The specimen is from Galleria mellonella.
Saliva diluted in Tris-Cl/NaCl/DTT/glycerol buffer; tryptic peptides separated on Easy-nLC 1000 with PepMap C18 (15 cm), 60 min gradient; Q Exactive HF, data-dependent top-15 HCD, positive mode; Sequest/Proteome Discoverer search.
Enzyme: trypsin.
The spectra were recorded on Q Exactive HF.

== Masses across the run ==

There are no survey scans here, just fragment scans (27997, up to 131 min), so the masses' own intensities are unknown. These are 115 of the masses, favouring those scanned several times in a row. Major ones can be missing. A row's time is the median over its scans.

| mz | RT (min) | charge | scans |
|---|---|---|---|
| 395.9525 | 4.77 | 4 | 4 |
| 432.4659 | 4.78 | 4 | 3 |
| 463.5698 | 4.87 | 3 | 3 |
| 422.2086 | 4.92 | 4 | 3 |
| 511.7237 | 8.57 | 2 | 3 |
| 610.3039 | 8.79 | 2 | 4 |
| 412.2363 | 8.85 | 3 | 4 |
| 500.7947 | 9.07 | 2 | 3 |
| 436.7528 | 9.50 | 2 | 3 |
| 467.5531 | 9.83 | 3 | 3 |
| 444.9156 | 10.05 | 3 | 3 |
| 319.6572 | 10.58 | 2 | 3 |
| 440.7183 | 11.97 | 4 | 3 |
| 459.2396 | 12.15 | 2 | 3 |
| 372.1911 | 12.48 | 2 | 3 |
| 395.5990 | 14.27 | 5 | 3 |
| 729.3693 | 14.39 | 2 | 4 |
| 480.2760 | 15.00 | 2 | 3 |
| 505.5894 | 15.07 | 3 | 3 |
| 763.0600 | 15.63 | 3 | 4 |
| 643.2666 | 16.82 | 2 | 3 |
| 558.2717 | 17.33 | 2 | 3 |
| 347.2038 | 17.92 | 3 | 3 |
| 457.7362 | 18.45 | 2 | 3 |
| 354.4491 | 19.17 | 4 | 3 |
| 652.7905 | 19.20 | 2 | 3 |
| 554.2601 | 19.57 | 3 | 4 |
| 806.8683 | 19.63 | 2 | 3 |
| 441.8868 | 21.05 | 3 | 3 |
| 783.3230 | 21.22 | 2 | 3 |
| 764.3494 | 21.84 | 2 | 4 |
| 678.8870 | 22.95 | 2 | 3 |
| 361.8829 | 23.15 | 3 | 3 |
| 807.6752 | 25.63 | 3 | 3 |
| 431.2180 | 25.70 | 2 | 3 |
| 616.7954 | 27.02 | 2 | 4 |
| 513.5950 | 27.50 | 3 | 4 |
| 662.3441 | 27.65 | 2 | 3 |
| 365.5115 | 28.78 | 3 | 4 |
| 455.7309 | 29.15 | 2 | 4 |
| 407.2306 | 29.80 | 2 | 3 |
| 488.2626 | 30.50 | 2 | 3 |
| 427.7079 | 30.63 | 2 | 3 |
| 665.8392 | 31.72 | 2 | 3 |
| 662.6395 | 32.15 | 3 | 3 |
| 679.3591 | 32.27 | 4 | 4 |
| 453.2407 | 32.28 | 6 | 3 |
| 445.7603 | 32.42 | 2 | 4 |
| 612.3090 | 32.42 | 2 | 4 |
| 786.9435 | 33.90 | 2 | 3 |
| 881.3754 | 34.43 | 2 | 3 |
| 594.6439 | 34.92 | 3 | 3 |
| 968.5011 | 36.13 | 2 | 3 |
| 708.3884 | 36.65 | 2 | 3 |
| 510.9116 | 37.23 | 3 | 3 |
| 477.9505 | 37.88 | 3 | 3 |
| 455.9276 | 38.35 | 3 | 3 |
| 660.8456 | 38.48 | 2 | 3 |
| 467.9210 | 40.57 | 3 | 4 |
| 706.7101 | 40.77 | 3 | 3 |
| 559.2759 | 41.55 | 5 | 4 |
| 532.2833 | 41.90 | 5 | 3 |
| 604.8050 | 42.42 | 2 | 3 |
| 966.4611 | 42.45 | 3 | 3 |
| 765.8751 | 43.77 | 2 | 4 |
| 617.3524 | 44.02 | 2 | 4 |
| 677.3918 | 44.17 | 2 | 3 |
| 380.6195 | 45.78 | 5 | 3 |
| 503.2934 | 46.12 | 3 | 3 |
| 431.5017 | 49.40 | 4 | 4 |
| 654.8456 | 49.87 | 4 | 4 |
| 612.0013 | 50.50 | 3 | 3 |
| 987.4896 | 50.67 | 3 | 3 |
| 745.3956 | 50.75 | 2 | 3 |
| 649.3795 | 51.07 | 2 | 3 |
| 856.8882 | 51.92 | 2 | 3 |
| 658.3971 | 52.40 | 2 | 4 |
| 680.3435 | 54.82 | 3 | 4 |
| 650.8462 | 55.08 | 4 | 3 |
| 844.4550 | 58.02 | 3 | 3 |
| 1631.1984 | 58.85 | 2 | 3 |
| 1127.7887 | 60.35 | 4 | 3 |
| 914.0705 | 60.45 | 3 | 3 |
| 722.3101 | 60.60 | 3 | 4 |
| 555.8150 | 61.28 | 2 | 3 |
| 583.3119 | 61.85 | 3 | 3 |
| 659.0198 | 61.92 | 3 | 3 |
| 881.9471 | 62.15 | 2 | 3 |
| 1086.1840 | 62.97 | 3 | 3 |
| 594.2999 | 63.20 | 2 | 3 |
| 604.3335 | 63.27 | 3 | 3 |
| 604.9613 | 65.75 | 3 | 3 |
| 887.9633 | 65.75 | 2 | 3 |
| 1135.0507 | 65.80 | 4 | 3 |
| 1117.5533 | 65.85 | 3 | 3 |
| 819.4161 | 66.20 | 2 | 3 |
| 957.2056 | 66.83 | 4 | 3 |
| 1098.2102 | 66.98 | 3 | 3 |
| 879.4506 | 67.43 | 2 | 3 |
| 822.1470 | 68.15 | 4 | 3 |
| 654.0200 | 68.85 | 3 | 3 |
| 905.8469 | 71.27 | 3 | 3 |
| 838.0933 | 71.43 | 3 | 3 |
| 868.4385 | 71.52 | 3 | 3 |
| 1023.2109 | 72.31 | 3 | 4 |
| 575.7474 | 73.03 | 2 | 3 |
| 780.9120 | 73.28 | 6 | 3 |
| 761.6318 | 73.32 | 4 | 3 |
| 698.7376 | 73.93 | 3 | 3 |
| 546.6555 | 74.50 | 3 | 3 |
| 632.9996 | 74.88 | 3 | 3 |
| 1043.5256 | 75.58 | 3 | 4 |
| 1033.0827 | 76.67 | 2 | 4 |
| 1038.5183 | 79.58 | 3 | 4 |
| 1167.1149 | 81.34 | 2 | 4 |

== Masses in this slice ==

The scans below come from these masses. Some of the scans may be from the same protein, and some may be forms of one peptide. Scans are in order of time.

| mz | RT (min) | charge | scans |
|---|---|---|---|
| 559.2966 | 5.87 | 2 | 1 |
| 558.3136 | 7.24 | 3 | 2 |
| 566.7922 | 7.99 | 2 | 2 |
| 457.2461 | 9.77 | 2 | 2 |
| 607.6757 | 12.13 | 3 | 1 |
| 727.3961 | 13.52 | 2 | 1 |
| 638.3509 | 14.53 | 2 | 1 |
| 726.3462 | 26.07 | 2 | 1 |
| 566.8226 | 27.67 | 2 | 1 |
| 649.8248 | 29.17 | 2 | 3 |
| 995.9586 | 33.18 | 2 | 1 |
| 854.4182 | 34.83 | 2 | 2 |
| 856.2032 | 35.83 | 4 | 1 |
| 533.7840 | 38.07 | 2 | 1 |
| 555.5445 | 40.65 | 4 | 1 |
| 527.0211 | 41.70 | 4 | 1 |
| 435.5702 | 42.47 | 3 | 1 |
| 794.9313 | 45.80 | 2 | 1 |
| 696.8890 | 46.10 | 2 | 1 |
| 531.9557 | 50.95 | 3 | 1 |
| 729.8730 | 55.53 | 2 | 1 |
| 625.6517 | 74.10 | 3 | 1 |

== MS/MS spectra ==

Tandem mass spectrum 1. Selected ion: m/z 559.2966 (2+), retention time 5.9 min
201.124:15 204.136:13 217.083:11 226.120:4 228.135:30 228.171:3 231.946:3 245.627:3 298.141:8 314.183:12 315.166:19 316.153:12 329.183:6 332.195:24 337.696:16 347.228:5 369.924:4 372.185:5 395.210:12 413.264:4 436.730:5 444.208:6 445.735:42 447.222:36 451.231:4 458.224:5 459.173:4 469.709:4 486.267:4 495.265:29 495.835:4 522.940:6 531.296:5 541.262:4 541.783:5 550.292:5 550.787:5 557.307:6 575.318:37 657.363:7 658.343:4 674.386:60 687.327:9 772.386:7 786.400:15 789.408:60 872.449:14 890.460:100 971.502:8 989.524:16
Likeliest peptide: GAVTDVKDQGK
Reliability: confident
Fragment ions:
201.124 15 internal-VT
204.136 13 y2
217.083 11 internal-TD
226.120 4 ?
228.135 30 b3
228.171 3 internal-VK
231.946 3 ?
245.627 3 ?
298.141 8 internal-VTD-H2O
314.183 12 y3-H2O
315.166 19 y3-NH3
316.153 12 internal-VTD
329.183 6 b4
332.195 24 y3
337.696 16 y6^2
347.228 5 ?
369.924 4 ?
372.185 5 ?
395.210 12 y7^2
413.264 4 ?
436.730 5 y8-H2O^2
444.208 6 b5
445.735 42 y8^2
447.222 36 y4
451.231 4 ?
458.224 5 internal-DVKD
459.173 4 ?
469.709 4 ?
486.267 4 y9-H2O^2
495.265 29 y9^2
495.835 4 ?
522.940 6 ?
531.296 5 ?
541.262 4 ?
541.783 5 ?
550.292 5 p-H2O^2
550.787 5 p-NH3^2
557.307 6 y5-H2O
575.318 37 y5
657.363 7 y6-NH3
658.343 4 ?
674.386 60 y6
687.327 9 ?
772.386 7 y7-NH3
786.400 15 b8
789.408 60 y7
872.449 14 y8-H2O
890.460 100 y8
971.502 8 ?
989.524 16 y9

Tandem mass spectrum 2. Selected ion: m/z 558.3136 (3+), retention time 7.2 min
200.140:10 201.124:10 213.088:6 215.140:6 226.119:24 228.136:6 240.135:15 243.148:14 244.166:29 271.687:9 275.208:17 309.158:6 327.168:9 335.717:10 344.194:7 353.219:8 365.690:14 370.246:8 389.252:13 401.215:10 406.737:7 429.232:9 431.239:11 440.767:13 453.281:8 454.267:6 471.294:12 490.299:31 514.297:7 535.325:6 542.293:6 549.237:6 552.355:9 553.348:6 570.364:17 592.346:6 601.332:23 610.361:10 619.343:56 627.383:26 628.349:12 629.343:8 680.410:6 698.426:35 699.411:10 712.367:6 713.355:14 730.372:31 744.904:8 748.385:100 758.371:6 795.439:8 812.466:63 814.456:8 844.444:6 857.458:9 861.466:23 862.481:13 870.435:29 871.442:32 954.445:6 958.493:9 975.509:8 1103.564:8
Likeliest peptide: SIWKQAFNPPPFLK
Reliability: tentative
Fragment ions:
200.140 10 ?
201.124 10 b2
213.088 6 ?
215.140 6 ?
226.119 24 ?
228.136 6 ?
240.135 15 ?
243.148 14 ?
244.166 29 ?
271.687 9 ?
275.208 17 ?
309.158 6 ?
327.168 9 ?
335.717 10 ?
344.194 7 ?
353.219 8 ?
365.690 14 ?
370.246 8 ?
389.252 13 ?
401.215 10 ?
406.737 7 y7^2
429.232 9 ?
431.239 11 b7^2
440.767 13 ?
453.281 8 ?
454.267 6 ?
471.294 12 ?
490.299 31 ?
514.297 7 ?
535.325 6 ?
542.293 6 ?
549.237 6 ?
552.355 9 ?
553.348 6 ?
570.364 17 ?
592.346 6 ?
601.332 23 ?
610.361 10 ?
619.343 56 ?
627.383 26 ?
628.349 12 ?
629.343 8 ?
680.410 6 ?
698.426 35 y6
699.411 10 ?
712.367 6 ?
713.355 14 ?
730.372 31 ?
744.904 8 ?
748.385 100 ?
758.371 6 ?
795.439 8 y7-NH3
812.466 63 y7
814.456 8 ?
844.444 6 b7-NH3
857.458 9 ?
861.466 23 b7
862.481 13 ?
870.435 29 ?
871.442 32 ?
954.445 6 ?
958.493 9 ?
975.509 8 b8
1103.564 8 ?

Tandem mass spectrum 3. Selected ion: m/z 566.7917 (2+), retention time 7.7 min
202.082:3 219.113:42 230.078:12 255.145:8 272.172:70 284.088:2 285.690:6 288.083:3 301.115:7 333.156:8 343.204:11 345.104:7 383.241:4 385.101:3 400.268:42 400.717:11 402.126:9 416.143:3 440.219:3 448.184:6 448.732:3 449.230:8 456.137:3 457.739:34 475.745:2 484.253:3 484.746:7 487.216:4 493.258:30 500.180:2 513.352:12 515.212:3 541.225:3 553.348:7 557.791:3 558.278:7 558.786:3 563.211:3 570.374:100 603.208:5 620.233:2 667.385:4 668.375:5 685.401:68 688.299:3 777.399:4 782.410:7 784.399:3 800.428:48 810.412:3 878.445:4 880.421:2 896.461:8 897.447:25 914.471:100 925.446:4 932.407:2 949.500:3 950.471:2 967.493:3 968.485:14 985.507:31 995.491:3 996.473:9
Likeliest peptide: no confident match

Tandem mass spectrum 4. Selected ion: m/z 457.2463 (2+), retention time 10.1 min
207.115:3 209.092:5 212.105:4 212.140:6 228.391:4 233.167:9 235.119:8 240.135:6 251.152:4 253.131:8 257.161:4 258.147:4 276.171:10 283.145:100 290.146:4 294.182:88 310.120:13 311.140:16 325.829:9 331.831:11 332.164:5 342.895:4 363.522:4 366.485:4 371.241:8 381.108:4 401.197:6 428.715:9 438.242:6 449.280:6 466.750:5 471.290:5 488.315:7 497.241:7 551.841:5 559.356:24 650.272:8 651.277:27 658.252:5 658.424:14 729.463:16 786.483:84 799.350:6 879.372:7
Likeliest peptide: none found

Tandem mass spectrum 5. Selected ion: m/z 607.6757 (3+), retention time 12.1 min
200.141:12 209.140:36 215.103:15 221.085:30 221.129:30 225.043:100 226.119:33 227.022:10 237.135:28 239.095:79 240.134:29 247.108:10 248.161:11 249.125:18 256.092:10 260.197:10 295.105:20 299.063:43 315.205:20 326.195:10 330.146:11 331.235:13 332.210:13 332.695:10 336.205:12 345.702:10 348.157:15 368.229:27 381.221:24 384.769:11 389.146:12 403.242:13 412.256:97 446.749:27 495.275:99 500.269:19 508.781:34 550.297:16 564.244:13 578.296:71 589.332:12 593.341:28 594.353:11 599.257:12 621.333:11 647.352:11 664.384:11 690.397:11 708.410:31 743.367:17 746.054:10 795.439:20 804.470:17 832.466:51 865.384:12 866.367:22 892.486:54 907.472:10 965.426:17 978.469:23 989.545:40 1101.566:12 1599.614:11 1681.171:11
Likeliest peptide: PAAKPQPAAPPSGPAAPPAK
Reliability: confident
Fragment ions:
200.141 12 y2-H2O
209.140 36 ?
215.103 15 ?
221.085 30 ?
221.129 30 ?
225.043 100 ?
226.119 33 internal-GPA
227.022 10 ?
237.135 28 ?
239.095 79 ?
240.134 29 b3
247.108 10 ?
248.161 11 ?
249.125 18 ?
256.092 10 ?
260.197 10 ?
295.105 20 ?
299.063 43 ?
315.205 20 y3
326.195 10 y7^2
330.146 11 ?
331.235 13 ?
332.210 13 ?
332.695 10 ?
336.205 12 ?
345.702 10 b7^2
348.157 15 ?
368.229 27 b4
381.221 24 b8^2
384.769 11 ?
389.146 12 ?
403.242 13 ?
412.256 97 y4
446.749 27 y10^2
495.275 99 y11^2
500.269 19 ?
508.781 34 ?
550.297 16 ?
564.244 13 ?
578.296 71 ?
589.332 12 ?
593.341 28 b6
594.353 11 ?
599.257 12 ?
621.333 11 ?
647.352 11 ?
664.384 11 ?
690.397 11 b7
708.410 31 y8
743.367 17 ?
746.054 10 ?
795.439 20 y9
804.470 17 a9
832.466 51 b9
865.384 12 ?
866.367 22 ?
892.486 54 y10
907.472 10 ?
965.426 17 ?
978.469 23 ?
989.545 40 y11
1101.566 12 ?
1599.614 11 ?
1681.171 11 ?

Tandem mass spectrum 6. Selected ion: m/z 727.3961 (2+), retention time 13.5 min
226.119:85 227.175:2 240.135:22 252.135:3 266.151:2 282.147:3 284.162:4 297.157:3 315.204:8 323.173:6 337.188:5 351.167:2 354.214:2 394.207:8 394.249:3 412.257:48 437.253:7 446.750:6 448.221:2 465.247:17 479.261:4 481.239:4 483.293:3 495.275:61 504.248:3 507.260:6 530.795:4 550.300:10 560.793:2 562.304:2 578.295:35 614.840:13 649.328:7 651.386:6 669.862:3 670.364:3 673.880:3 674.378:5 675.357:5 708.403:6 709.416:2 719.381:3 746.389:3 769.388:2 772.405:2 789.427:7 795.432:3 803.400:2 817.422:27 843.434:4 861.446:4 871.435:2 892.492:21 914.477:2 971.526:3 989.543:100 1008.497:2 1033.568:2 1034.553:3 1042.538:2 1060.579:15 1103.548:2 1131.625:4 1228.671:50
Against scan 5, the neutral mass is about 367.23 Da lighter. Recurring here: that scan's y3, y4, y8, y9, y10, y10^2, y11 and y11^2. Moved by the same mass: that scan's b6 to 226.12 (b2 here), b7 to 323.17 (b3 here), b9 to 465.25 (b5 here).
Likeliest peptide: PQPAAPPSGPAAPPAK
Reliability: confident
Fragment ions:
226.119 85 b2
227.175 2 ?
240.135 22 internal-PAA
252.135 3 ?
266.151 2 internal-APP
282.147 3 internal-PPS
284.162 4 ?
297.157 3 internal-QPA
315.204 8 y3
323.173 6 b3
337.188 5 internal-PAAP
351.167 2 ?
354.214 2 ?
394.207 8 b4
394.249 3 y4-H2O
412.257 48 y4
437.253 7 a5
446.750 6 y10^2
448.221 2 b5-NH3
465.247 17 b5
479.261 4 ?
481.239 4 internal-PSGPAA
483.293 3 y5
495.275 61 y11^2
504.248 3 ?
507.260 6 internal-PPSGPA
530.795 4 y12^2
550.300 10 ?
560.793 2 ?
562.304 2 b6
578.295 35 ?
614.840 13 y14^2
649.328 7 ?
651.386 6 y7
669.862 3 y15-H2O^2
670.364 3 y15-NH3^2
673.880 3 ?
674.378 5 ?
675.357 5 ?
708.403 6 y8
709.416 2 ?
719.381 3 ?
746.389 3 b8
769.388 2 ?
772.405 2 ?
789.427 7 ?
795.432 3 y9
803.400 2 b9
817.422 27 ?
843.434 4 ?
861.446 4 ?
871.435 2 ?
892.492 21 y10
914.477 2 ?
971.526 3 y11-H2O
989.543 100 y11
1008.497 2 ?
1033.568 2 ?
1034.553 3 ?
1042.538 2 b12
1060.579 15 y12
1103.548 2 ?
1131.625 4 y13
1228.671 50 y14

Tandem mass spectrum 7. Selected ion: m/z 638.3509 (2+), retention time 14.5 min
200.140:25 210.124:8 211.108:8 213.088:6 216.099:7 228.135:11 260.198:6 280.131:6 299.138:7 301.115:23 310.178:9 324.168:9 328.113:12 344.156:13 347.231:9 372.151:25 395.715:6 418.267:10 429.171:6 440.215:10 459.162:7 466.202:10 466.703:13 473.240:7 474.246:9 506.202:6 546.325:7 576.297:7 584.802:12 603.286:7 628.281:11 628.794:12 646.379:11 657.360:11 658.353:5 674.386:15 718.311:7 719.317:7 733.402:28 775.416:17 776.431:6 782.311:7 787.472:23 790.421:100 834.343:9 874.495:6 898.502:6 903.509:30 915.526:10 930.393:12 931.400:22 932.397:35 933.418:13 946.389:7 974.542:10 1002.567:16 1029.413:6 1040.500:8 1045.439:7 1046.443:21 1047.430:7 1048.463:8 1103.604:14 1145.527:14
Likeliest peptide: TATSQLQQASLK
Reliability: confident
Fragment ions:
200.140 25 ?
210.124 8 ?
211.108 8 ?
213.088 6 ?
216.099 7 ?
228.135 11 ?
260.198 6 y2
280.131 6 ?
299.138 7 ?
301.115 23 ?
310.178 9 ?
324.168 9 ?
328.113 12 ?
344.156 13 ?
347.231 9 y3
372.151 25 ?
395.715 6 ?
418.267 10 y4
429.171 6 ?
440.215 10 ?
459.162 7 ?
466.202 10 ?
466.703 13 ?
473.240 7 ?
474.246 9 ?
506.202 6 ?
546.325 7 y5
576.297 7 ?
584.802 12 ?
603.286 7 ?
628.281 11 ?
628.794 12 ?
646.379 11 ?
657.360 11 y6-NH3
658.353 5 ?
674.386 15 y6
718.311 7 ?
719.317 7 ?
733.402 28 ?
775.416 17 ?
776.431 6 ?
782.311 7 ?
787.472 23 y7
790.421 100 ?
834.343 9 ?
874.495 6 ?
898.502 6 y8-NH3
903.509 30 ?
915.526 10 y8
930.393 12 ?
931.400 22 ?
932.397 35 ?
933.418 13 ?
946.389 7 ?
974.542 10 ?
1002.567 16 y9
1029.413 6 ?
1040.500 8 ?
1045.439 7 ?
1046.443 21 ?
1047.430 7 ?
1048.463 8 ?
1103.604 14 y10
1145.527 14 ?

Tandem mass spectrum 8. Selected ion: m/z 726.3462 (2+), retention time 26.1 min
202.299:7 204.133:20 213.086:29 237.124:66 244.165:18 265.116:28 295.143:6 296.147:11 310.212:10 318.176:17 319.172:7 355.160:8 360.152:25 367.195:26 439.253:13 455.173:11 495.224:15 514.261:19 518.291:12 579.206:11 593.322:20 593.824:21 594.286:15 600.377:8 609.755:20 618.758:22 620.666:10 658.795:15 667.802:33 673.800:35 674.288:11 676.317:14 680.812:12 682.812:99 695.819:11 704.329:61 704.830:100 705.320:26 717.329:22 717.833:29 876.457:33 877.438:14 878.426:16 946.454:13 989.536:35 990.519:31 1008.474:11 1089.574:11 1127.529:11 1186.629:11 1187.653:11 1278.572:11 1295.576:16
Likeliest peptide: unidentified

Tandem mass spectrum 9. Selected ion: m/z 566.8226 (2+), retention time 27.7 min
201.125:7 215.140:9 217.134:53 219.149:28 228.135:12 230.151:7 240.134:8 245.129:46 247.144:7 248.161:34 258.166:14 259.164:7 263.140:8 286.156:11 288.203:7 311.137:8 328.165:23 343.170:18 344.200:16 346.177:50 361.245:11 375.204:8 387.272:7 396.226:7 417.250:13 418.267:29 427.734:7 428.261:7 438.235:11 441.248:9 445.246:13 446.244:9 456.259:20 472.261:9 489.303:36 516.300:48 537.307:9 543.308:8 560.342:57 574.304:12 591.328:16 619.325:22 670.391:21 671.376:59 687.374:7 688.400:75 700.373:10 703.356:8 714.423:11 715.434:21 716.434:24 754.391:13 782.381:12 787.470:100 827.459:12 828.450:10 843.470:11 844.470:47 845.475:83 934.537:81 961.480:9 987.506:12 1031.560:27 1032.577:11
Likeliest peptide: TPFVQAAGLTK
Reliability: confident
Fragment ions:
201.125 7 ?
215.140 9 internal-LT
217.134 53 internal-PF-CO
219.149 28 internal-FV-CO
228.135 12 internal-VQ
230.151 7 y2-H2O
240.134 8 ?
245.129 46 internal-PF
247.144 7 internal-FV
248.161 34 y2
258.166 14 ?
259.164 7 ?
263.140 8 ?
286.156 11 ?
288.203 7 ?
311.137 8 ?
328.165 23 b3-H2O
343.170 18 ?
344.200 16 internal-PFV
346.177 50 b3
361.245 11 y3
375.204 8 internal-FVQ
387.272 7 ?
396.226 7 ?
417.250 13 a4
418.267 29 y4
427.734 7 ?
428.261 7 ?
438.235 11 ?
441.248 9 ?
445.246 13 b4
446.244 9 internal-FVQA
456.259 20 ?
472.261 9 ?
489.303 36 y5
516.300 48 y10^2
537.307 9 ?
543.308 8 ?
560.342 57 y6
574.304 12 ?
591.328 16 ?
619.325 22 ?
670.391 21 y7-H2O
671.376 59 y7-NH3
687.374 7 ?
688.400 75 y7
700.373 10 ?
703.356 8 ?
714.423 11 ?
715.434 21 ?
716.434 24 ?
754.391 13 b8-H2O
782.381 12 ?
787.470 100 y8
827.459 12 ?
828.450 10 ?
843.470 11 ?
844.470 47 ?
845.475 83 ?
934.537 81 y9
961.480 9 ?
987.506 12 ?
1031.560 27 ?
1032.577 11 ?

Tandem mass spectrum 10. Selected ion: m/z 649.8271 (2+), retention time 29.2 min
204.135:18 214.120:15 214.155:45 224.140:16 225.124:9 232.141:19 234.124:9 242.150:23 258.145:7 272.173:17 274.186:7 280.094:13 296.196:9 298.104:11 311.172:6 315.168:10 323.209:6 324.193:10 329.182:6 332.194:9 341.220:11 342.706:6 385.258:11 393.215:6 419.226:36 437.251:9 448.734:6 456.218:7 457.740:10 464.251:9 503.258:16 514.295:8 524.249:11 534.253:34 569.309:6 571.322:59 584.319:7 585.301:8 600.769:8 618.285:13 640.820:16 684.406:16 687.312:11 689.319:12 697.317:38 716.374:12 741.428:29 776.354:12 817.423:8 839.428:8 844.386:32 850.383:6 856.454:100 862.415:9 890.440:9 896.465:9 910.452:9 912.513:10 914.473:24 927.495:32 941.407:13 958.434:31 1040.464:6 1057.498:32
Likeliest peptide: QLVNFYDSQGK
Reliability: confident
Fragment ions:
204.135 18 y2
214.120 15 internal-VN
214.155 45 a2
224.140 16 b2-H2O
225.124 9 b2-NH3
232.141 19 ?
234.124 9 ?
242.150 23 b2
258.145 7 ?
272.173 17 ?
274.186 7 ?
280.094 13 ?
296.196 9 ?
298.104 11 ?
311.172 6 ?
315.168 10 y3-NH3
323.209 6 b3-H2O
324.193 10 b3-NH3
329.182 6 ?
332.194 9 y3
341.220 11 b3
342.706 6 ?
385.258 11 ?
393.215 6 ?
419.226 36 y4
437.251 9 b4-H2O
448.734 6 ?
456.218 7 ?
457.740 10 ?
464.251 9 ?
503.258 16 ?
514.295 8 ?
524.249 11 internal-VNFY
534.253 34 y5
569.309 6 ?
571.322 59 ?
584.319 7 b5-H2O
585.301 8 b5-NH3
600.769 8 ?
618.285 13 ?
640.820 16 p-H2O^2
684.406 16 ?
687.312 11 ?
689.319 12 ?
697.317 38 y6
716.374 12 ?
741.428 29 ?
776.354 12 ?
817.423 8 ?
839.428 8 ?
844.386 32 y7
850.383 6 ?
856.454 100 ?
862.415 9 b7-H2O
890.440 9 ?
896.465 9 ?
910.452 9 ?
912.513 10 ?
914.473 24 ?
927.495 32 ?
941.407 13 y8-NH3
958.434 31 y8
1040.464 6 y9-NH3
1057.498 32 y9

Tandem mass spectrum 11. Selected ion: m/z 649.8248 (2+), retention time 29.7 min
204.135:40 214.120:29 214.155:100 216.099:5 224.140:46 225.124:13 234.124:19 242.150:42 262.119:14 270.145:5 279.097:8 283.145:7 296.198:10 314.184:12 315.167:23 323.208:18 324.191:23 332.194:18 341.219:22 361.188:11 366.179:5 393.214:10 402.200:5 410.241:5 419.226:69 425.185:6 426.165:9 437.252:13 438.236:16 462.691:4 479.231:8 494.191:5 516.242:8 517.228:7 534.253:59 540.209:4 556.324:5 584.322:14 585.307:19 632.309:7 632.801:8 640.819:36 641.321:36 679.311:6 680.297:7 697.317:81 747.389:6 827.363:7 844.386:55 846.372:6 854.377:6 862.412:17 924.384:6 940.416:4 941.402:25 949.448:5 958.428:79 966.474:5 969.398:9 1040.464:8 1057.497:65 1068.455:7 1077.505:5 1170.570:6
Same precursor as scan 10. Recurring here: that scan's y2, y3, y4, y5, y6, y7, y8 and y9.
Likeliest peptide: QLVNFYDSQGK
Reliability: confident
Fragment ions:
204.135 40 y2
214.120 29 internal-VN
214.155 100 a2
216.099 5 internal-SQ
224.140 46 b2-H2O
225.124 13 b2-NH3
234.124 19 internal-NF-CO
242.150 42 b2
262.119 14 internal-NF
270.145 5 ?
279.097 8 internal-YD
283.145 7 ?
296.198 10 ?
314.184 12 y3-H2O
315.167 23 y3-NH3
323.208 18 b3-H2O
324.191 23 b3-NH3
332.194 18 y3
341.219 22 b3
361.188 11 internal-VNF
366.179 5 ?
393.214 10 ?
402.200 5 y4-NH3
410.241 5 ?
419.226 69 y4
425.185 6 internal-NFY
426.165 9 internal-FYD
437.252 13 b4-H2O
438.236 16 b4-NH3
462.691 4 ?
479.231 8 ?
494.191 5 internal-YDSQ
516.242 8 y5-H2O
517.228 7 y5-NH3
534.253 59 y5
540.209 4 internal-NFYD
556.324 5 ?
584.322 14 b5-H2O
585.307 19 b5-NH3
632.309 7 ?
632.801 8 ?
640.819 36 p-H2O^2
641.321 36 p-H2O^2 iso1
679.311 6 y6-H2O
680.297 7 ?
697.317 81 y6
747.389 6 b6-H2O
827.363 7 y7-NH3
844.386 55 y7
846.372 6 ?
854.377 6 ?
862.412 17 b7-H2O
924.384 6 ?
940.416 4 y8-H2O
941.402 25 y8-NH3
949.448 5 b8-H2O
958.428 79 y8
966.474 5 ?
969.398 9 ?
1040.464 8 y9-NH3
1057.497 65 y9
1068.455 7 ?
1077.505 5 b9-H2O
1170.570 6 ?

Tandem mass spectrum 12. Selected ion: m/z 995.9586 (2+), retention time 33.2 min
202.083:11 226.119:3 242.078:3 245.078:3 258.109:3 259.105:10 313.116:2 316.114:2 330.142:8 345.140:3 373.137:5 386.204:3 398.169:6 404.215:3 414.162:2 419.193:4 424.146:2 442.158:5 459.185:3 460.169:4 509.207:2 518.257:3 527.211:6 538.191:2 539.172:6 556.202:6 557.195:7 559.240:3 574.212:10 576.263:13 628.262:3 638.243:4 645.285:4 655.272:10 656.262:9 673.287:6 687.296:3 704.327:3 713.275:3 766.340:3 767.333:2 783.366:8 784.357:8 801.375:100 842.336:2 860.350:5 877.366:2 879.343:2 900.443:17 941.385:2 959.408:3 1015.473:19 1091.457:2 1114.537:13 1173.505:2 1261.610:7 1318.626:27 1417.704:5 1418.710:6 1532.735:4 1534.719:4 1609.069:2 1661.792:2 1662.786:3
Likeliest peptide: NSGAEDVGFVDVPQGDEQK
Reliability: confident
Fragment ions:
202.083 11 b2
226.119 3 internal-PQ
242.078 3 b3-NH3
245.078 3 internal-ED
258.109 3 internal-EQ
259.105 10 b3
313.116 2 b4-NH3
316.114 2 internal-AED
330.142 8 b4
345.140 3 internal-SGAE
373.137 5 internal-DEQ
386.204 3 y3-H2O
398.169 6 internal-PQGD
404.215 3 y3
414.162 2 ?
419.193 4 internal-DVGF
424.146 2 ?
442.158 5 b5-NH3
459.185 3 b5
460.169 4 ?
509.207 2 ?
518.257 3 ?
527.211 6 internal-PQGDE
538.191 2 ?
539.172 6 ?
556.202 6 b6-H2O
557.195 7 b6-NH3
559.240 3 y5-NH3
574.212 10 b6
576.263 13 y5
628.262 3 ?
638.243 4 ?
645.285 4 a7
655.272 10 b7-H2O
656.262 9 b7-NH3
673.287 6 b7
687.296 3 y6-NH3
704.327 3 y6
713.275 3 b8-NH3
766.340 3 ?
767.333 2 ?
783.366 8 y7-H2O
784.357 8 y7-NH3
801.375 100 y7
842.336 2 ?
860.350 5 b9-NH3
877.366 2 b9
879.343 2 ?
900.443 17 y8
941.385 2 ?
959.408 3 b10-NH3
1015.473 19 y9
1091.457 2 b11
1114.537 13 y10
1173.505 2 b12-NH3
1261.610 7 y11
1318.626 27 y12
1417.704 5 y13
1418.710 6 y13 iso1
1532.735 4 y14
1534.719 4 ?
1609.069 2 ?
1661.792 2 y15
1662.786 3 y15 iso1

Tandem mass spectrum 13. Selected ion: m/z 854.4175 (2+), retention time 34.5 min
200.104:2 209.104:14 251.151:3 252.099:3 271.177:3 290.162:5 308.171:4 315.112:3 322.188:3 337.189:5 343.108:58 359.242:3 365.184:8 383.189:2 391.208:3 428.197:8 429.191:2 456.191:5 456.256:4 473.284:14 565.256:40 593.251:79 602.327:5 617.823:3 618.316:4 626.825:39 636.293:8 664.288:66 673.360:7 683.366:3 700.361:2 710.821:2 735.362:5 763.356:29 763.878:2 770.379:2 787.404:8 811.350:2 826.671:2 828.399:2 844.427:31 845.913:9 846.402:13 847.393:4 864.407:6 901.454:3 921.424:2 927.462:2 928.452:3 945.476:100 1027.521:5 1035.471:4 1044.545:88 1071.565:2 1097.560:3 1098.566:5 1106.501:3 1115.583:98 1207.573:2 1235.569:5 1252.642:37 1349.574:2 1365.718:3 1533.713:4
Likeliest peptide: unidentified

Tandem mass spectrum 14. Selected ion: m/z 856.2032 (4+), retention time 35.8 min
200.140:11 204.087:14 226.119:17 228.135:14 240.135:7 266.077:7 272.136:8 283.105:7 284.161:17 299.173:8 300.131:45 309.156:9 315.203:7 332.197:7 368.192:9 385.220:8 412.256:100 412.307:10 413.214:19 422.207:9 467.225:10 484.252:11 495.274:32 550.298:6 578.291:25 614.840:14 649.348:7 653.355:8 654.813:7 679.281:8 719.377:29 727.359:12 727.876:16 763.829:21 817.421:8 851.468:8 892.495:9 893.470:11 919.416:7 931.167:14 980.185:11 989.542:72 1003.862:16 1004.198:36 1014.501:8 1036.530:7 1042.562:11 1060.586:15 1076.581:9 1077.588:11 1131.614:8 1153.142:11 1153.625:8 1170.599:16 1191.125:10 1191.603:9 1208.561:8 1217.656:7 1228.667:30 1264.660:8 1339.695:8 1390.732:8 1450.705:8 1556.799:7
Compared with scan 5, the neutral mass is about 1600.78 Da heavier. Recurring here: scan 5's y3, y4, y10, y11 and y11^2.
Likeliest peptide: NANIAFINMEGGGGVRPAAKPQPAAPPSGPAAPPAK
Reliability: fairly confident
Fragment ions:
200.140 11 y2-H2O
204.087 14 ?
226.119 17 internal-PQ
228.135 14 internal-NI
240.135 7 internal-PAA
266.077 7 ?
272.136 8 a3
283.105 7 b3-NH3
284.161 17 ?
299.173 8 internal-ANI
300.131 45 b3
309.156 9 ?
315.203 7 y3
332.197 7 internal-IAF
368.192 9 internal-QPAA
385.220 8 a4
412.256 100 y4
412.307 10 ?
413.214 19 b4
422.207 9 ?
467.225 10 b5-NH3
484.252 11 b5
495.274 32 y11^2
550.298 6 ?
578.291 25 ?
614.840 14 y14^2
649.348 7 ?
653.355 8 ?
654.813 7 ?
679.281 8 ?
719.377 29 ?
727.359 12 ?
727.876 16 ?
763.829 21 ?
817.421 8 ?
851.468 8 ?
892.495 9 y10
893.470 11 y29^3
919.416 7 ?
931.167 14 y30^3
980.185 11 y31^3
989.542 72 y11
1003.862 16 y32^3
1004.198 36 b32^3
1014.501 8 ?
1036.530 7 b33^3
1042.562 11 y12-H2O
1060.586 15 y12
1076.581 9 ?
1077.588 11 ?
1131.614 8 y13
1153.142 11 ?
1153.625 8 ?
1170.599 16 ?
1191.125 10 ?
1191.603 9 ?
1208.561 8 ?
1217.656 7 ?
1228.667 30 y14
1264.660 8 ?
1339.695 8 y29^2
1390.732 8 ?
1450.705 8 ?
1556.799 7 ?

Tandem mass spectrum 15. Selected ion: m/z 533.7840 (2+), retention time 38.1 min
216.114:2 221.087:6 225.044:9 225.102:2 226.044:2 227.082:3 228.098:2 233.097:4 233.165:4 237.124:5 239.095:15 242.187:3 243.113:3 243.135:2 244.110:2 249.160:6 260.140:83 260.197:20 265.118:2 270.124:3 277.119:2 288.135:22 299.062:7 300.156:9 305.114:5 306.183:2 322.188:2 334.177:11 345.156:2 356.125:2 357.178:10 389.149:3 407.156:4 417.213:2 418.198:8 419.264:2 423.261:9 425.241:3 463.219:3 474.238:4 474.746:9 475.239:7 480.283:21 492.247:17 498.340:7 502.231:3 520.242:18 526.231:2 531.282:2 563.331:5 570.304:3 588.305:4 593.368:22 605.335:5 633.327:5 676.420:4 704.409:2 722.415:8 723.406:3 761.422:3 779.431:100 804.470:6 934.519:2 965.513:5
Likeliest peptide: TWGELGYIK
Reliability: confident
Fragment ions:
216.114 2 internal-WG-CO
221.087 6 ?
225.044 9 ?
225.102 2 ?
226.044 2 ?
227.082 3 ?
228.098 2 ?
233.097 4 ?
233.165 4 ?
237.124 5 ?
239.095 15 ?
242.187 3 y2-H2O
243.113 3 ?
243.135 2 internal-EL
244.110 2 internal-WG
249.160 6 ?
260.140 83 a2
260.197 20 y2
265.118 2 ?
270.124 3 b2-H2O
277.119 2 ?
288.135 22 b2
299.062 7 ?
300.156 9 internal-GEL
305.114 5 ?
306.183 2 ?
322.188 2 ?
334.177 11 internal-LGY
345.156 2 b3
356.125 2 ?
357.178 10 internal-GELG
389.149 3 ?
407.156 4 ?
417.213 2 ?
418.198 8 ?
419.264 2 ?
423.261 9 y3
425.241 3 ?
463.219 3 internal-ELGY
474.238 4 ?
474.746 9 y8-NH3^2
475.239 7 ?
480.283 21 y4
492.247 17 ?
498.340 7 ?
502.231 3 ?
520.242 18 ?
526.231 2 ?
531.282 2 ?
563.331 5 ?
570.304 3 ?
588.305 4 ?
593.368 22 y5
605.335 5 ?
633.327 5 ?
676.420 4 ?
704.409 2 ?
722.415 8 y6
723.406 3 ?
761.422 3 y7-H2O
779.431 100 y7
804.470 6 ?
934.519 2 ?
965.513 5 y8

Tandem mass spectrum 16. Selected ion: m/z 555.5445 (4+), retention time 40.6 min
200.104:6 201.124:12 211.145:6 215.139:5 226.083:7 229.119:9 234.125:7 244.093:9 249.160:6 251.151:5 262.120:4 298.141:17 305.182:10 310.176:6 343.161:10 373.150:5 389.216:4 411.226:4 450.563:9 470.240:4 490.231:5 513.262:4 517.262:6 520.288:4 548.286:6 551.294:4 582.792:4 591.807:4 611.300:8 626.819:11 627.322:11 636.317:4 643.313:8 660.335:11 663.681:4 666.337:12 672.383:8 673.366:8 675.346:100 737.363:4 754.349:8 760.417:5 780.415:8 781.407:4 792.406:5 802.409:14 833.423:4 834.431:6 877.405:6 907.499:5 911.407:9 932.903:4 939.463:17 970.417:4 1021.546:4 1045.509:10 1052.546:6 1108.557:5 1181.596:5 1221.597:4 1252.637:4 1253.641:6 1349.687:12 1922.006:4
Likeliest peptide: GIVENFPIPAELHERPDGTK
Reliability: confident
Fragment ions:
200.104 6 ?
201.124 12 internal-VE-CO
211.145 6 internal-PI
215.139 5 ?
226.083 7 internal-EN-H2O
229.119 9 internal-VE
234.125 7 internal-NF-CO
244.093 9 internal-EN
249.160 6 ?
251.151 5 internal-LH
262.120 4 internal-NF
298.141 17 internal-PAE
305.182 10 y3
310.176 6 ?
343.161 10 internal-VEN
373.150 5 ?
389.216 4 ?
411.226 4 internal-IPAE
450.563 9 y12^3
470.240 4 y8^2
490.231 5 internal-VENF
513.262 4 b5
517.262 6 y5
520.288 4 ?
548.286 6 internal-PAELH
551.294 4 p-NH3^4
582.792 4 y10-NH3^2
591.807 4 ?
611.300 8 ?
626.819 11 y11^2
627.322 11 y11^2 iso1
636.317 4 ?
643.313 8 b6-NH3
660.335 11 b6
663.681 4 ?
666.337 12 y12-H2O^2
672.383 8 ?
673.366 8 y6
675.346 100 y12^2
737.363 4 ?
754.349 8 ?
760.417 5 ?
780.415 8 y14^2
781.407 4 ?
792.406 5 ?
802.409 14 y7
833.423 4 ?
834.431 6 ?
877.405 6 ?
907.499 5 ?
911.407 9 ?
932.903 4 ?
939.463 17 y8
970.417 4 ?
1021.546 4 b10-NH3
1045.509 10 ?
1052.546 6 y9
1108.557 5 ?
1181.596 5 y10
1221.597 4 ?
1252.637 4 y11
1253.641 6 y11 iso1
1349.687 12 y12
1922.006 4 ?

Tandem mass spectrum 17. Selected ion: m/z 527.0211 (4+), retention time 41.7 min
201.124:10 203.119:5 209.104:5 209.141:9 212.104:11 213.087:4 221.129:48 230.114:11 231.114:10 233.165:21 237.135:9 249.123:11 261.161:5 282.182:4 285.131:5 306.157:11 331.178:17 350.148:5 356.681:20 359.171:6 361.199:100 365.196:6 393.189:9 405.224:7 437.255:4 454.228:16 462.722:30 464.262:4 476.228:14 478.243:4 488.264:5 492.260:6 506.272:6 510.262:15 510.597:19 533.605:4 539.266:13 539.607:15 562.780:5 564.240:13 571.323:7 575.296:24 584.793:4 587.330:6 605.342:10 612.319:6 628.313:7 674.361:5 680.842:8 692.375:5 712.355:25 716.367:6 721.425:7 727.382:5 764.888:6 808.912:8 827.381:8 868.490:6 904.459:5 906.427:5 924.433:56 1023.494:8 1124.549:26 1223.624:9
Likeliest peptide: GATFISPAHVTVPDHVDWR
Reliability: confident
Fragment ions:
201.124 10 internal-IS
203.119 5 ?
209.104 5 internal-AH
209.141 9 internal-HV-CO
212.104 11 b3-H2O
213.087 4 internal-PD
221.129 48 internal-TF-CO
230.114 11 b3
231.114 10 internal-TF-H2O
233.165 21 internal-FI-CO
237.135 9 internal-HV
249.123 11 internal-TF
261.161 5 internal-FI
282.182 4 ?
285.131 5 ?
306.157 11 internal-PAH
331.178 17 ?
350.148 5 internal-PDH
356.681 20 y5^2
359.171 6 b4-H2O
361.199 100 y2
365.196 6 ?
393.189 9 internal-SPAH
405.224 7 internal-PAHV
437.255 4 internal-HVTV
454.228 16 y11^3
462.722 30 y7^2
464.262 4 ?
476.228 14 y3
478.243 4 ?
488.264 5 ?
492.260 6 ?
506.272 6 internal-PAHVT
510.262 15 y13^3
510.597 19 y13^3 iso1
533.605 4 ?
539.266 13 y14^3
539.607 15 ?
562.780 5 y9^2
564.240 13 internal-PDHVD
571.323 7 ?
575.296 24 y4
584.793 4 ?
587.330 6 ?
605.342 10 internal-PAHVTV
612.319 6 y10^2
628.313 7 ?
674.361 5 b7
680.842 8 y11^2
692.375 5 ?
712.355 25 y5
716.367 6 y12^2
721.425 7 ?
727.382 5 b8-H2O
764.888 6 y13^2
808.912 8 ?
827.381 8 y6
868.490 6 ?
904.459 5 ?
906.427 5 y7-H2O
924.433 56 y7
1023.494 8 y8
1124.549 26 y9
1223.624 9 y10

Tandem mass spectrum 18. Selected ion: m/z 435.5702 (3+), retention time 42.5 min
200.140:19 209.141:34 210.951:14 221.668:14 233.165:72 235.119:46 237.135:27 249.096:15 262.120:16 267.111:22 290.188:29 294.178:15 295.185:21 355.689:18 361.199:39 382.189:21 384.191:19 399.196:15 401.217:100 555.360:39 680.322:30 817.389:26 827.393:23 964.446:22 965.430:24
Likeliest peptide: no confident match

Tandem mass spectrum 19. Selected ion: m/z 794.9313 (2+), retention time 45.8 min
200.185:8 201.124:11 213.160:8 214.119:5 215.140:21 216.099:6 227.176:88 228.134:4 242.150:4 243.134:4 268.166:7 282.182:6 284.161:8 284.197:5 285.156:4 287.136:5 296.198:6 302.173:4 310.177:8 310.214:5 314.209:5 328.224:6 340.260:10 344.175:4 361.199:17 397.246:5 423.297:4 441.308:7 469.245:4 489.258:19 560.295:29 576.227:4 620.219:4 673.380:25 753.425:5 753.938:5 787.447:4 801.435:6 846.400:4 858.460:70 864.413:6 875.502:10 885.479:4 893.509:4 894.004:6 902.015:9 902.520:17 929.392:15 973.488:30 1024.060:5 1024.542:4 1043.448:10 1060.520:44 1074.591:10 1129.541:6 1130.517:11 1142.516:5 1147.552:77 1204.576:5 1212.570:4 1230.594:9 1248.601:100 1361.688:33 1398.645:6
Likeliest peptide: LLITSSDGQLAQWR picked at isotope +1
Reliability: confident
Fragment ions:
200.185 8 ?
201.124 11 ?
213.160 8 ?
214.119 5 ?
215.140 21 internal-IT
216.099 6 ?
227.176 88 b2
228.134 4 ?
242.150 4 internal-QL
243.134 4 ?
268.166 7 ?
282.182 6 ?
284.161 8 internal-ITS-H2O
284.197 5 ?
285.156 4 ?
287.136 5 ?
296.198 6 ?
302.173 4 internal-ITS
310.177 8 ?
310.214 5 internal-LIT-H2O
314.209 5 ?
328.224 6 internal-LIT
340.260 10 b3
344.175 4 y2-NH3
361.199 17 y2
397.246 5 ?
423.297 4 b4-H2O
441.308 7 b4
469.245 4 ?
489.258 19 y3
560.295 29 y4
576.227 4 ?
620.219 4 ?
673.380 25 y5
753.425 5 ?
753.938 5 ?
787.447 4 ?
801.435 6 y6
846.400 4 ?
858.460 70 y7
864.413 6 ?
875.502 10 ?
885.479 4 ?
893.509 4 ?
894.004 6 ?
902.015 9 ?
902.520 17 ?
929.392 15 ?
973.488 30 y8
1024.060 5 ?
1024.542 4 ?
1043.448 10 ?
1060.520 44 y9
1074.591 10 ?
1129.541 6 y10-H2O
1130.517 11 y10-NH3
1142.516 5 ?
1147.552 77 y10
1204.576 5 ?
1212.570 4 ?
1230.594 9 y11-H2O
1248.601 100 y11
1361.688 33 y12
1398.645 6 ?

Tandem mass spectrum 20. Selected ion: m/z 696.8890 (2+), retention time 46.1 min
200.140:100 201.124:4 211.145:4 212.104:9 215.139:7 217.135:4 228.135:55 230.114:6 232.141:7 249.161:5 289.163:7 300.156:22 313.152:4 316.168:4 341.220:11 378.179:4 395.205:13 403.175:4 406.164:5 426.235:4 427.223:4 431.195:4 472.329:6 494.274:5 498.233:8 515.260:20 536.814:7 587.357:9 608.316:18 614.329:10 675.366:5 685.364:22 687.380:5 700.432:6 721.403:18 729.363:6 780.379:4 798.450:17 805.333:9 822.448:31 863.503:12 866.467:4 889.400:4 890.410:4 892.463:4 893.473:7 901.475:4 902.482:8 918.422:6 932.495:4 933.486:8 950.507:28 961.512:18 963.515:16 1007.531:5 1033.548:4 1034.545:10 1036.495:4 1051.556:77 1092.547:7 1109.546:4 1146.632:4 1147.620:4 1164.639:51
Likeliest peptide: NIITQTINVYGR picked at isotope +1
Reliability: confident
Fragment ions:
200.140 100 a2
201.124 4 ?
211.145 4 ?
212.104 9 internal-TQ-H2O
215.139 7 internal-IT
217.135 4 ?
228.135 55 b2
230.114 6 internal-TQ
232.141 7 y2
249.161 5 ?
289.163 7 ?
300.156 22 ?
313.152 4 ?
316.168 4 ?
341.220 11 b3
378.179 4 y3-NH3
395.205 13 y3
403.175 4 ?
406.164 5 ?
426.235 4 ?
427.223 4 ?
431.195 4 ?
472.329 6 ?
494.274 5 y4
498.233 8 ?
515.260 20 ?
536.814 7 ?
587.357 9 ?
608.316 18 y5
614.329 10 ?
675.366 5 ?
685.364 22 ?
687.380 5 p-H2O^2
700.432 6 ?
721.403 18 y6
729.363 6 ?
780.379 4 ?
798.450 17 ?
805.333 9 ?
822.448 31 y7
863.503 12 ?
866.467 4 ?
889.400 4 ?
890.410 4 ?
892.463 4 ?
893.473 7 ?
901.475 4 ?
902.482 8 ?
918.422 6 ?
932.495 4 y8-H2O
933.486 8 y8-NH3
950.507 28 y8
961.512 18 ?
963.515 16 ?
1007.531 5 ?
1033.548 4 y9-H2O
1034.545 10 y9-H2O iso1
1036.495 4 ?
1051.556 77 y9
1092.547 7 ?
1109.546 4 ?
1146.632 4 y10-H2O
1147.620 4 y10-NH3
1164.639 51 y10

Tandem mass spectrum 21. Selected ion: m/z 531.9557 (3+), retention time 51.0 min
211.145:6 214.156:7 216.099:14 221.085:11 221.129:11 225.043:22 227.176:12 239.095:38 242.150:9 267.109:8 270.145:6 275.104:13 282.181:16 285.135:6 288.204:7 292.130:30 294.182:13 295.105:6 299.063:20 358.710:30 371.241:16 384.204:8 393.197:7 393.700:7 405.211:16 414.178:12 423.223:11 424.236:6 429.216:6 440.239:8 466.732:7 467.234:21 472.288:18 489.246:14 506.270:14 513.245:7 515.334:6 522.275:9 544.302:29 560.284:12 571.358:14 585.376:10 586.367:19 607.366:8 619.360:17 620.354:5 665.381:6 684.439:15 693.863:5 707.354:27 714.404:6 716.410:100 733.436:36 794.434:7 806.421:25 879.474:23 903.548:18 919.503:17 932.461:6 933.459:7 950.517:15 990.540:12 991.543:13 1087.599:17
Likeliest peptide: YQLTPAIVFHEFK picked at isotope +1
Reliability: confident
Fragment ions:
211.145 6 ?
214.156 7 ?
216.099 14 ?
221.085 11 ?
221.129 11 ?
225.043 22 ?
227.176 12 ?
239.095 38 ?
242.150 9 ?
267.109 8 ?
270.145 6 internal-TPA
275.104 13 b2-NH3
282.181 16 internal-PAI
285.135 6 ?
288.204 7 ?
292.130 30 b2
294.182 13 y2
295.105 6 ?
299.063 20 ?
358.710 30 ?
371.241 16 ?
384.204 8 internal-VFH
393.197 7 ?
393.700 7 ?
405.211 16 b3
414.178 12 internal-FHE
423.223 11 y3
424.236 6 ?
429.216 6 ?
440.239 8 ?
466.732 7 ?
467.234 21 ?
472.288 18 ?
489.246 14 ?
506.270 14 b4
513.245 7 internal-VFHE
515.334 6 ?
522.275 9 ?
544.302 29 y9^2
560.284 12 y4
571.358 14 ?
585.376 10 ?
586.367 19 ?
607.366 8 ?
619.360 17 ?
620.354 5 ?
665.381 6 internal-PAIVFH
684.439 15 ?
693.863 5 ?
707.354 27 y5
714.404 6 ?
716.410 100 ?
733.436 36 ?
794.434 7 ?
806.421 25 y6
879.474 23 ?
903.548 18 ?
919.503 17 y7
932.461 6 ?
933.459 7 ?
950.517 15 ?
990.540 12 y8
991.543 13 y8 iso1
1087.599 17 y9

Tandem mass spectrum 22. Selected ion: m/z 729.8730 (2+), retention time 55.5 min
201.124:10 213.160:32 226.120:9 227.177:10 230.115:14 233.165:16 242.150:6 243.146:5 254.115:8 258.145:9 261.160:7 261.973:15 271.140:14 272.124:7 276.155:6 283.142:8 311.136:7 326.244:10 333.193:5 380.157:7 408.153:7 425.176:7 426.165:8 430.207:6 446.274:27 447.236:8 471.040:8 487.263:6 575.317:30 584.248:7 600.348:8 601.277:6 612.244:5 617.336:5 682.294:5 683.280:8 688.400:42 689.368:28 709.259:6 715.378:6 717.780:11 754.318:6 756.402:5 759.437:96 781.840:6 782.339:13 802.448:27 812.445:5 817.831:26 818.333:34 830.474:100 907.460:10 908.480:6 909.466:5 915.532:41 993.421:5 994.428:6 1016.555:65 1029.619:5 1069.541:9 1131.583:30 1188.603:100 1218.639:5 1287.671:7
Likeliest peptide: GNVGDWAALESALR
Reliability: confident
Fragment ions:
201.124 10 ?
213.160 32 ?
226.120 9 ?
227.177 10 ?
230.115 14 ?
233.165 16 ?
242.150 6 ?
243.146 5 a3
254.115 8 b3-NH3
258.145 9 ?
261.160 7 ?
261.973 15 ?
271.140 14 b3
272.124 7 internal-VGD
276.155 6 ?
283.142 8 ?
311.136 7 b4-NH3
326.244 10 ?
333.193 5 ?
380.157 7 ?
408.153 7 ?
425.176 7 b5-H2O
426.165 8 b5-NH3
430.207 6 ?
446.274 27 y4
447.236 8 ?
471.040 8 ?
487.263 6 ?
575.317 30 y5
584.248 7 ?
600.348 8 ?
601.277 6 ?
612.244 5 b6-NH3
617.336 5 ?
682.294 5 b7-H2O
683.280 8 b7-NH3
688.400 42 y6
689.368 28 ?
709.259 6 ?
715.378 6 ?
717.780 11 ?
754.318 6 b8-NH3
756.402 5 ?
759.437 96 y7
781.840 6 ?
782.339 13 ?
802.448 27 ?
812.445 5 ?
817.831 26 ?
818.333 34 ?
830.474 100 y8
907.460 10 ?
908.480 6 ?
909.466 5 ?
915.532 41 ?
993.421 5 ?
994.428 6 ?
1016.555 65 y9
1029.619 5 ?
1069.541 9 ?
1131.583 30 y10
1188.603 100 y11
1218.639 5 ?
1287.671 7 y12

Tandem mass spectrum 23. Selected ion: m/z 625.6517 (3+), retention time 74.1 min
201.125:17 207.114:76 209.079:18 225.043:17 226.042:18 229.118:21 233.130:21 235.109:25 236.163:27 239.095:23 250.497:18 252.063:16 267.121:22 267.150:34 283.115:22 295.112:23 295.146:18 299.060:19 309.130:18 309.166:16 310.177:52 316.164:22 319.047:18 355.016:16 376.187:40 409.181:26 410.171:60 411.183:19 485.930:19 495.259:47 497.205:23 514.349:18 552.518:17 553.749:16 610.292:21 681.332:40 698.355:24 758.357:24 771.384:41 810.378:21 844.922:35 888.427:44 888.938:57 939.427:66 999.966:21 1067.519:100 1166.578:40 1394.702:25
Likeliest peptide: VSFFDLVKEEWNAYK
Reliability: confident
Fragment ions:
201.125 17 ?
207.114 76 ?
209.079 18 ?
225.043 17 ?
226.042 18 ?
229.118 21 ?
233.130 21 ?
235.109 25 ?
236.163 27 ?
239.095 23 ?
250.497 18 ?
252.063 16 ?
267.121 22 ?
267.150 34 ?
283.115 22 ?
295.112 23 ?
295.146 18 ?
299.060 19 ?
309.130 18 ?
309.166 16 ?
310.177 52 y2
316.164 22 b3-H2O
319.047 18 ?
355.016 16 ?
376.187 40 internal-FDL
409.181 26 ?
410.171 60 internal-FFD
411.183 19 ?
485.930 19 ?
495.259 47 y4
497.205 23 internal-SFFD
514.349 18 ?
552.518 17 ?
553.749 16 ?
610.292 21 ?
681.332 40 y5
698.355 24 ?
758.357 24 ?
771.384 41 y12^2
810.378 21 y6
844.922 35 y13^2
888.427 44 y14^2
888.938 57 ?
939.427 66 y7
999.966 21 ?
1067.519 100 y8
1166.578 40 y9
1394.702 25 y11

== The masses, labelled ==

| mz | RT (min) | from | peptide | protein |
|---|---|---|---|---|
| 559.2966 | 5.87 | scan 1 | GAVTDVKDQGK | Cathepsin L (A0A6J1W7W7) |
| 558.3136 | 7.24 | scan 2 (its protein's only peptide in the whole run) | SIWKQAFNPPPFLK (uncertain) | Uncharacterized protein LOC113518040 (A0A6J1WZS2), if the peptide is right (rests on one peptide) |
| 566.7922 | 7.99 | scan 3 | unlabelled | - |
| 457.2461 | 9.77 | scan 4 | unlabelled | - |
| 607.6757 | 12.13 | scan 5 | PAAKPQPAAPPSGPAAPPAK | Uncharacterized protein LOC113518173 (A0A6J1WSV4) |
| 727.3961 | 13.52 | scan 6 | PQPAAPPSGPAAPPAK | Uncharacterized protein LOC113518173 (A0A6J1WSV4) |
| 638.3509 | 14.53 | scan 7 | TATSQLQQASLK | Heat shock 70 kDa protein cognate 5 (A0ABM3N0Y1) |
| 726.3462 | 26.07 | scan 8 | unlabelled | - |
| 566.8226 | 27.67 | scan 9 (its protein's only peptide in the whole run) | TPFVQAAGLTK | Uncharacterized oxidoreductase TM_0325-like (A0A6J1WFM1) (rests on one peptide) |
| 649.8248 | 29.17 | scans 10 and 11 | QLVNFYDSQGK | Uncharacterized protein LOC113518173 (A0A6J1WSV4) |
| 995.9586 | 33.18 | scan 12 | NSGAEDVGFVDVPQGDEQK | Cathepsin L (A0A6J1W7W7) |
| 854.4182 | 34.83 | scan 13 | unlabelled | - |
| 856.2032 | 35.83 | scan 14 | NANIAFINMEGGGGVRPAAKPQPAAPPSGPAAPPAK | Uncharacterized protein LOC113518173 (A0A6J1WSV4) |
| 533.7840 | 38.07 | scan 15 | TWGELGYIK | Cathepsin L (A0A6J1W7W7) |
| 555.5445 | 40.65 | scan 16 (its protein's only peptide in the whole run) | GIVENFPIPAELHERPDGTK | Poxin-like isoform X1 (A0ABM3MB34) (rests on one peptide) |
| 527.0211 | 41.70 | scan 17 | GATFISPAHVTVPDHVDWR | Cathepsin L (A0A6J1W7W7) |
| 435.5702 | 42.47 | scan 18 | unlabelled | - |
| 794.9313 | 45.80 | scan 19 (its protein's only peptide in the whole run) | LLITSSDGQLAQWR picked at isotope +1 | Poxin-like isoform X1 (A0ABM3MB34) (rests on one peptide) |
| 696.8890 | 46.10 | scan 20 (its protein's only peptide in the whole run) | NIITQTINVYGR picked at isotope +1 | Uncharacterized oxidoreductase TM_0325-like (A0A6J1WFM1) (rests on one peptide) |
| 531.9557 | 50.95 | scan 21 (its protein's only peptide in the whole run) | YQLTPAIVFHEFK picked at isotope +1 | Uncharacterized protein LOC113513356 isoform X1 (A0ABM3MTU2) (rests on one peptide) |
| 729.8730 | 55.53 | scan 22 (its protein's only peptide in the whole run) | GNVGDWAALESALR | Uncharacterized protein LOC113513356 isoform X1 (A0ABM3MTU2) (rests on one peptide) |
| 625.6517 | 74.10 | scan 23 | VSFFDLVKEEWNAYK | Cathepsin L (A0A6J1W7W7) |

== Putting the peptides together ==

- Scans 1, 12, 15, 17 and 23: 5 peptides of Cathepsin L (LOC113509705, A0A6J1W7W7). These scans cover residues 21-35, 117-135, 138-148, 231-249 and 317-325 of its 345 residues.
- Scans 5, 6, 10, 11 and 14: 4 peptides of Uncharacterized protein LOC113518173 (LOC113518173, A0A6J1WSV4). These scans cover residues 27-62 and 132-142 of its 158 residues.
- Scans 9 and 20: 2 peptides of Uncharacterized oxidoreductase TM_0325-like (LOC113512872, A0A6J1WFM1). These scans cover residues 72-83 and 190-200 of its 254 residues.
- Scans 16 and 19: 2 peptides of Poxin-like isoform X1 (LOC128200176, A0ABM3MB34). These scans cover residues 45-64 and 128-141 of its 274 residues.
- Scans 21 and 22: 2 peptides of Uncharacterized protein LOC113513356 isoform X1 (LOC113513356, A0ABM3MTU2). These scans cover residues 168-180 and 260-273 of its 402 residues.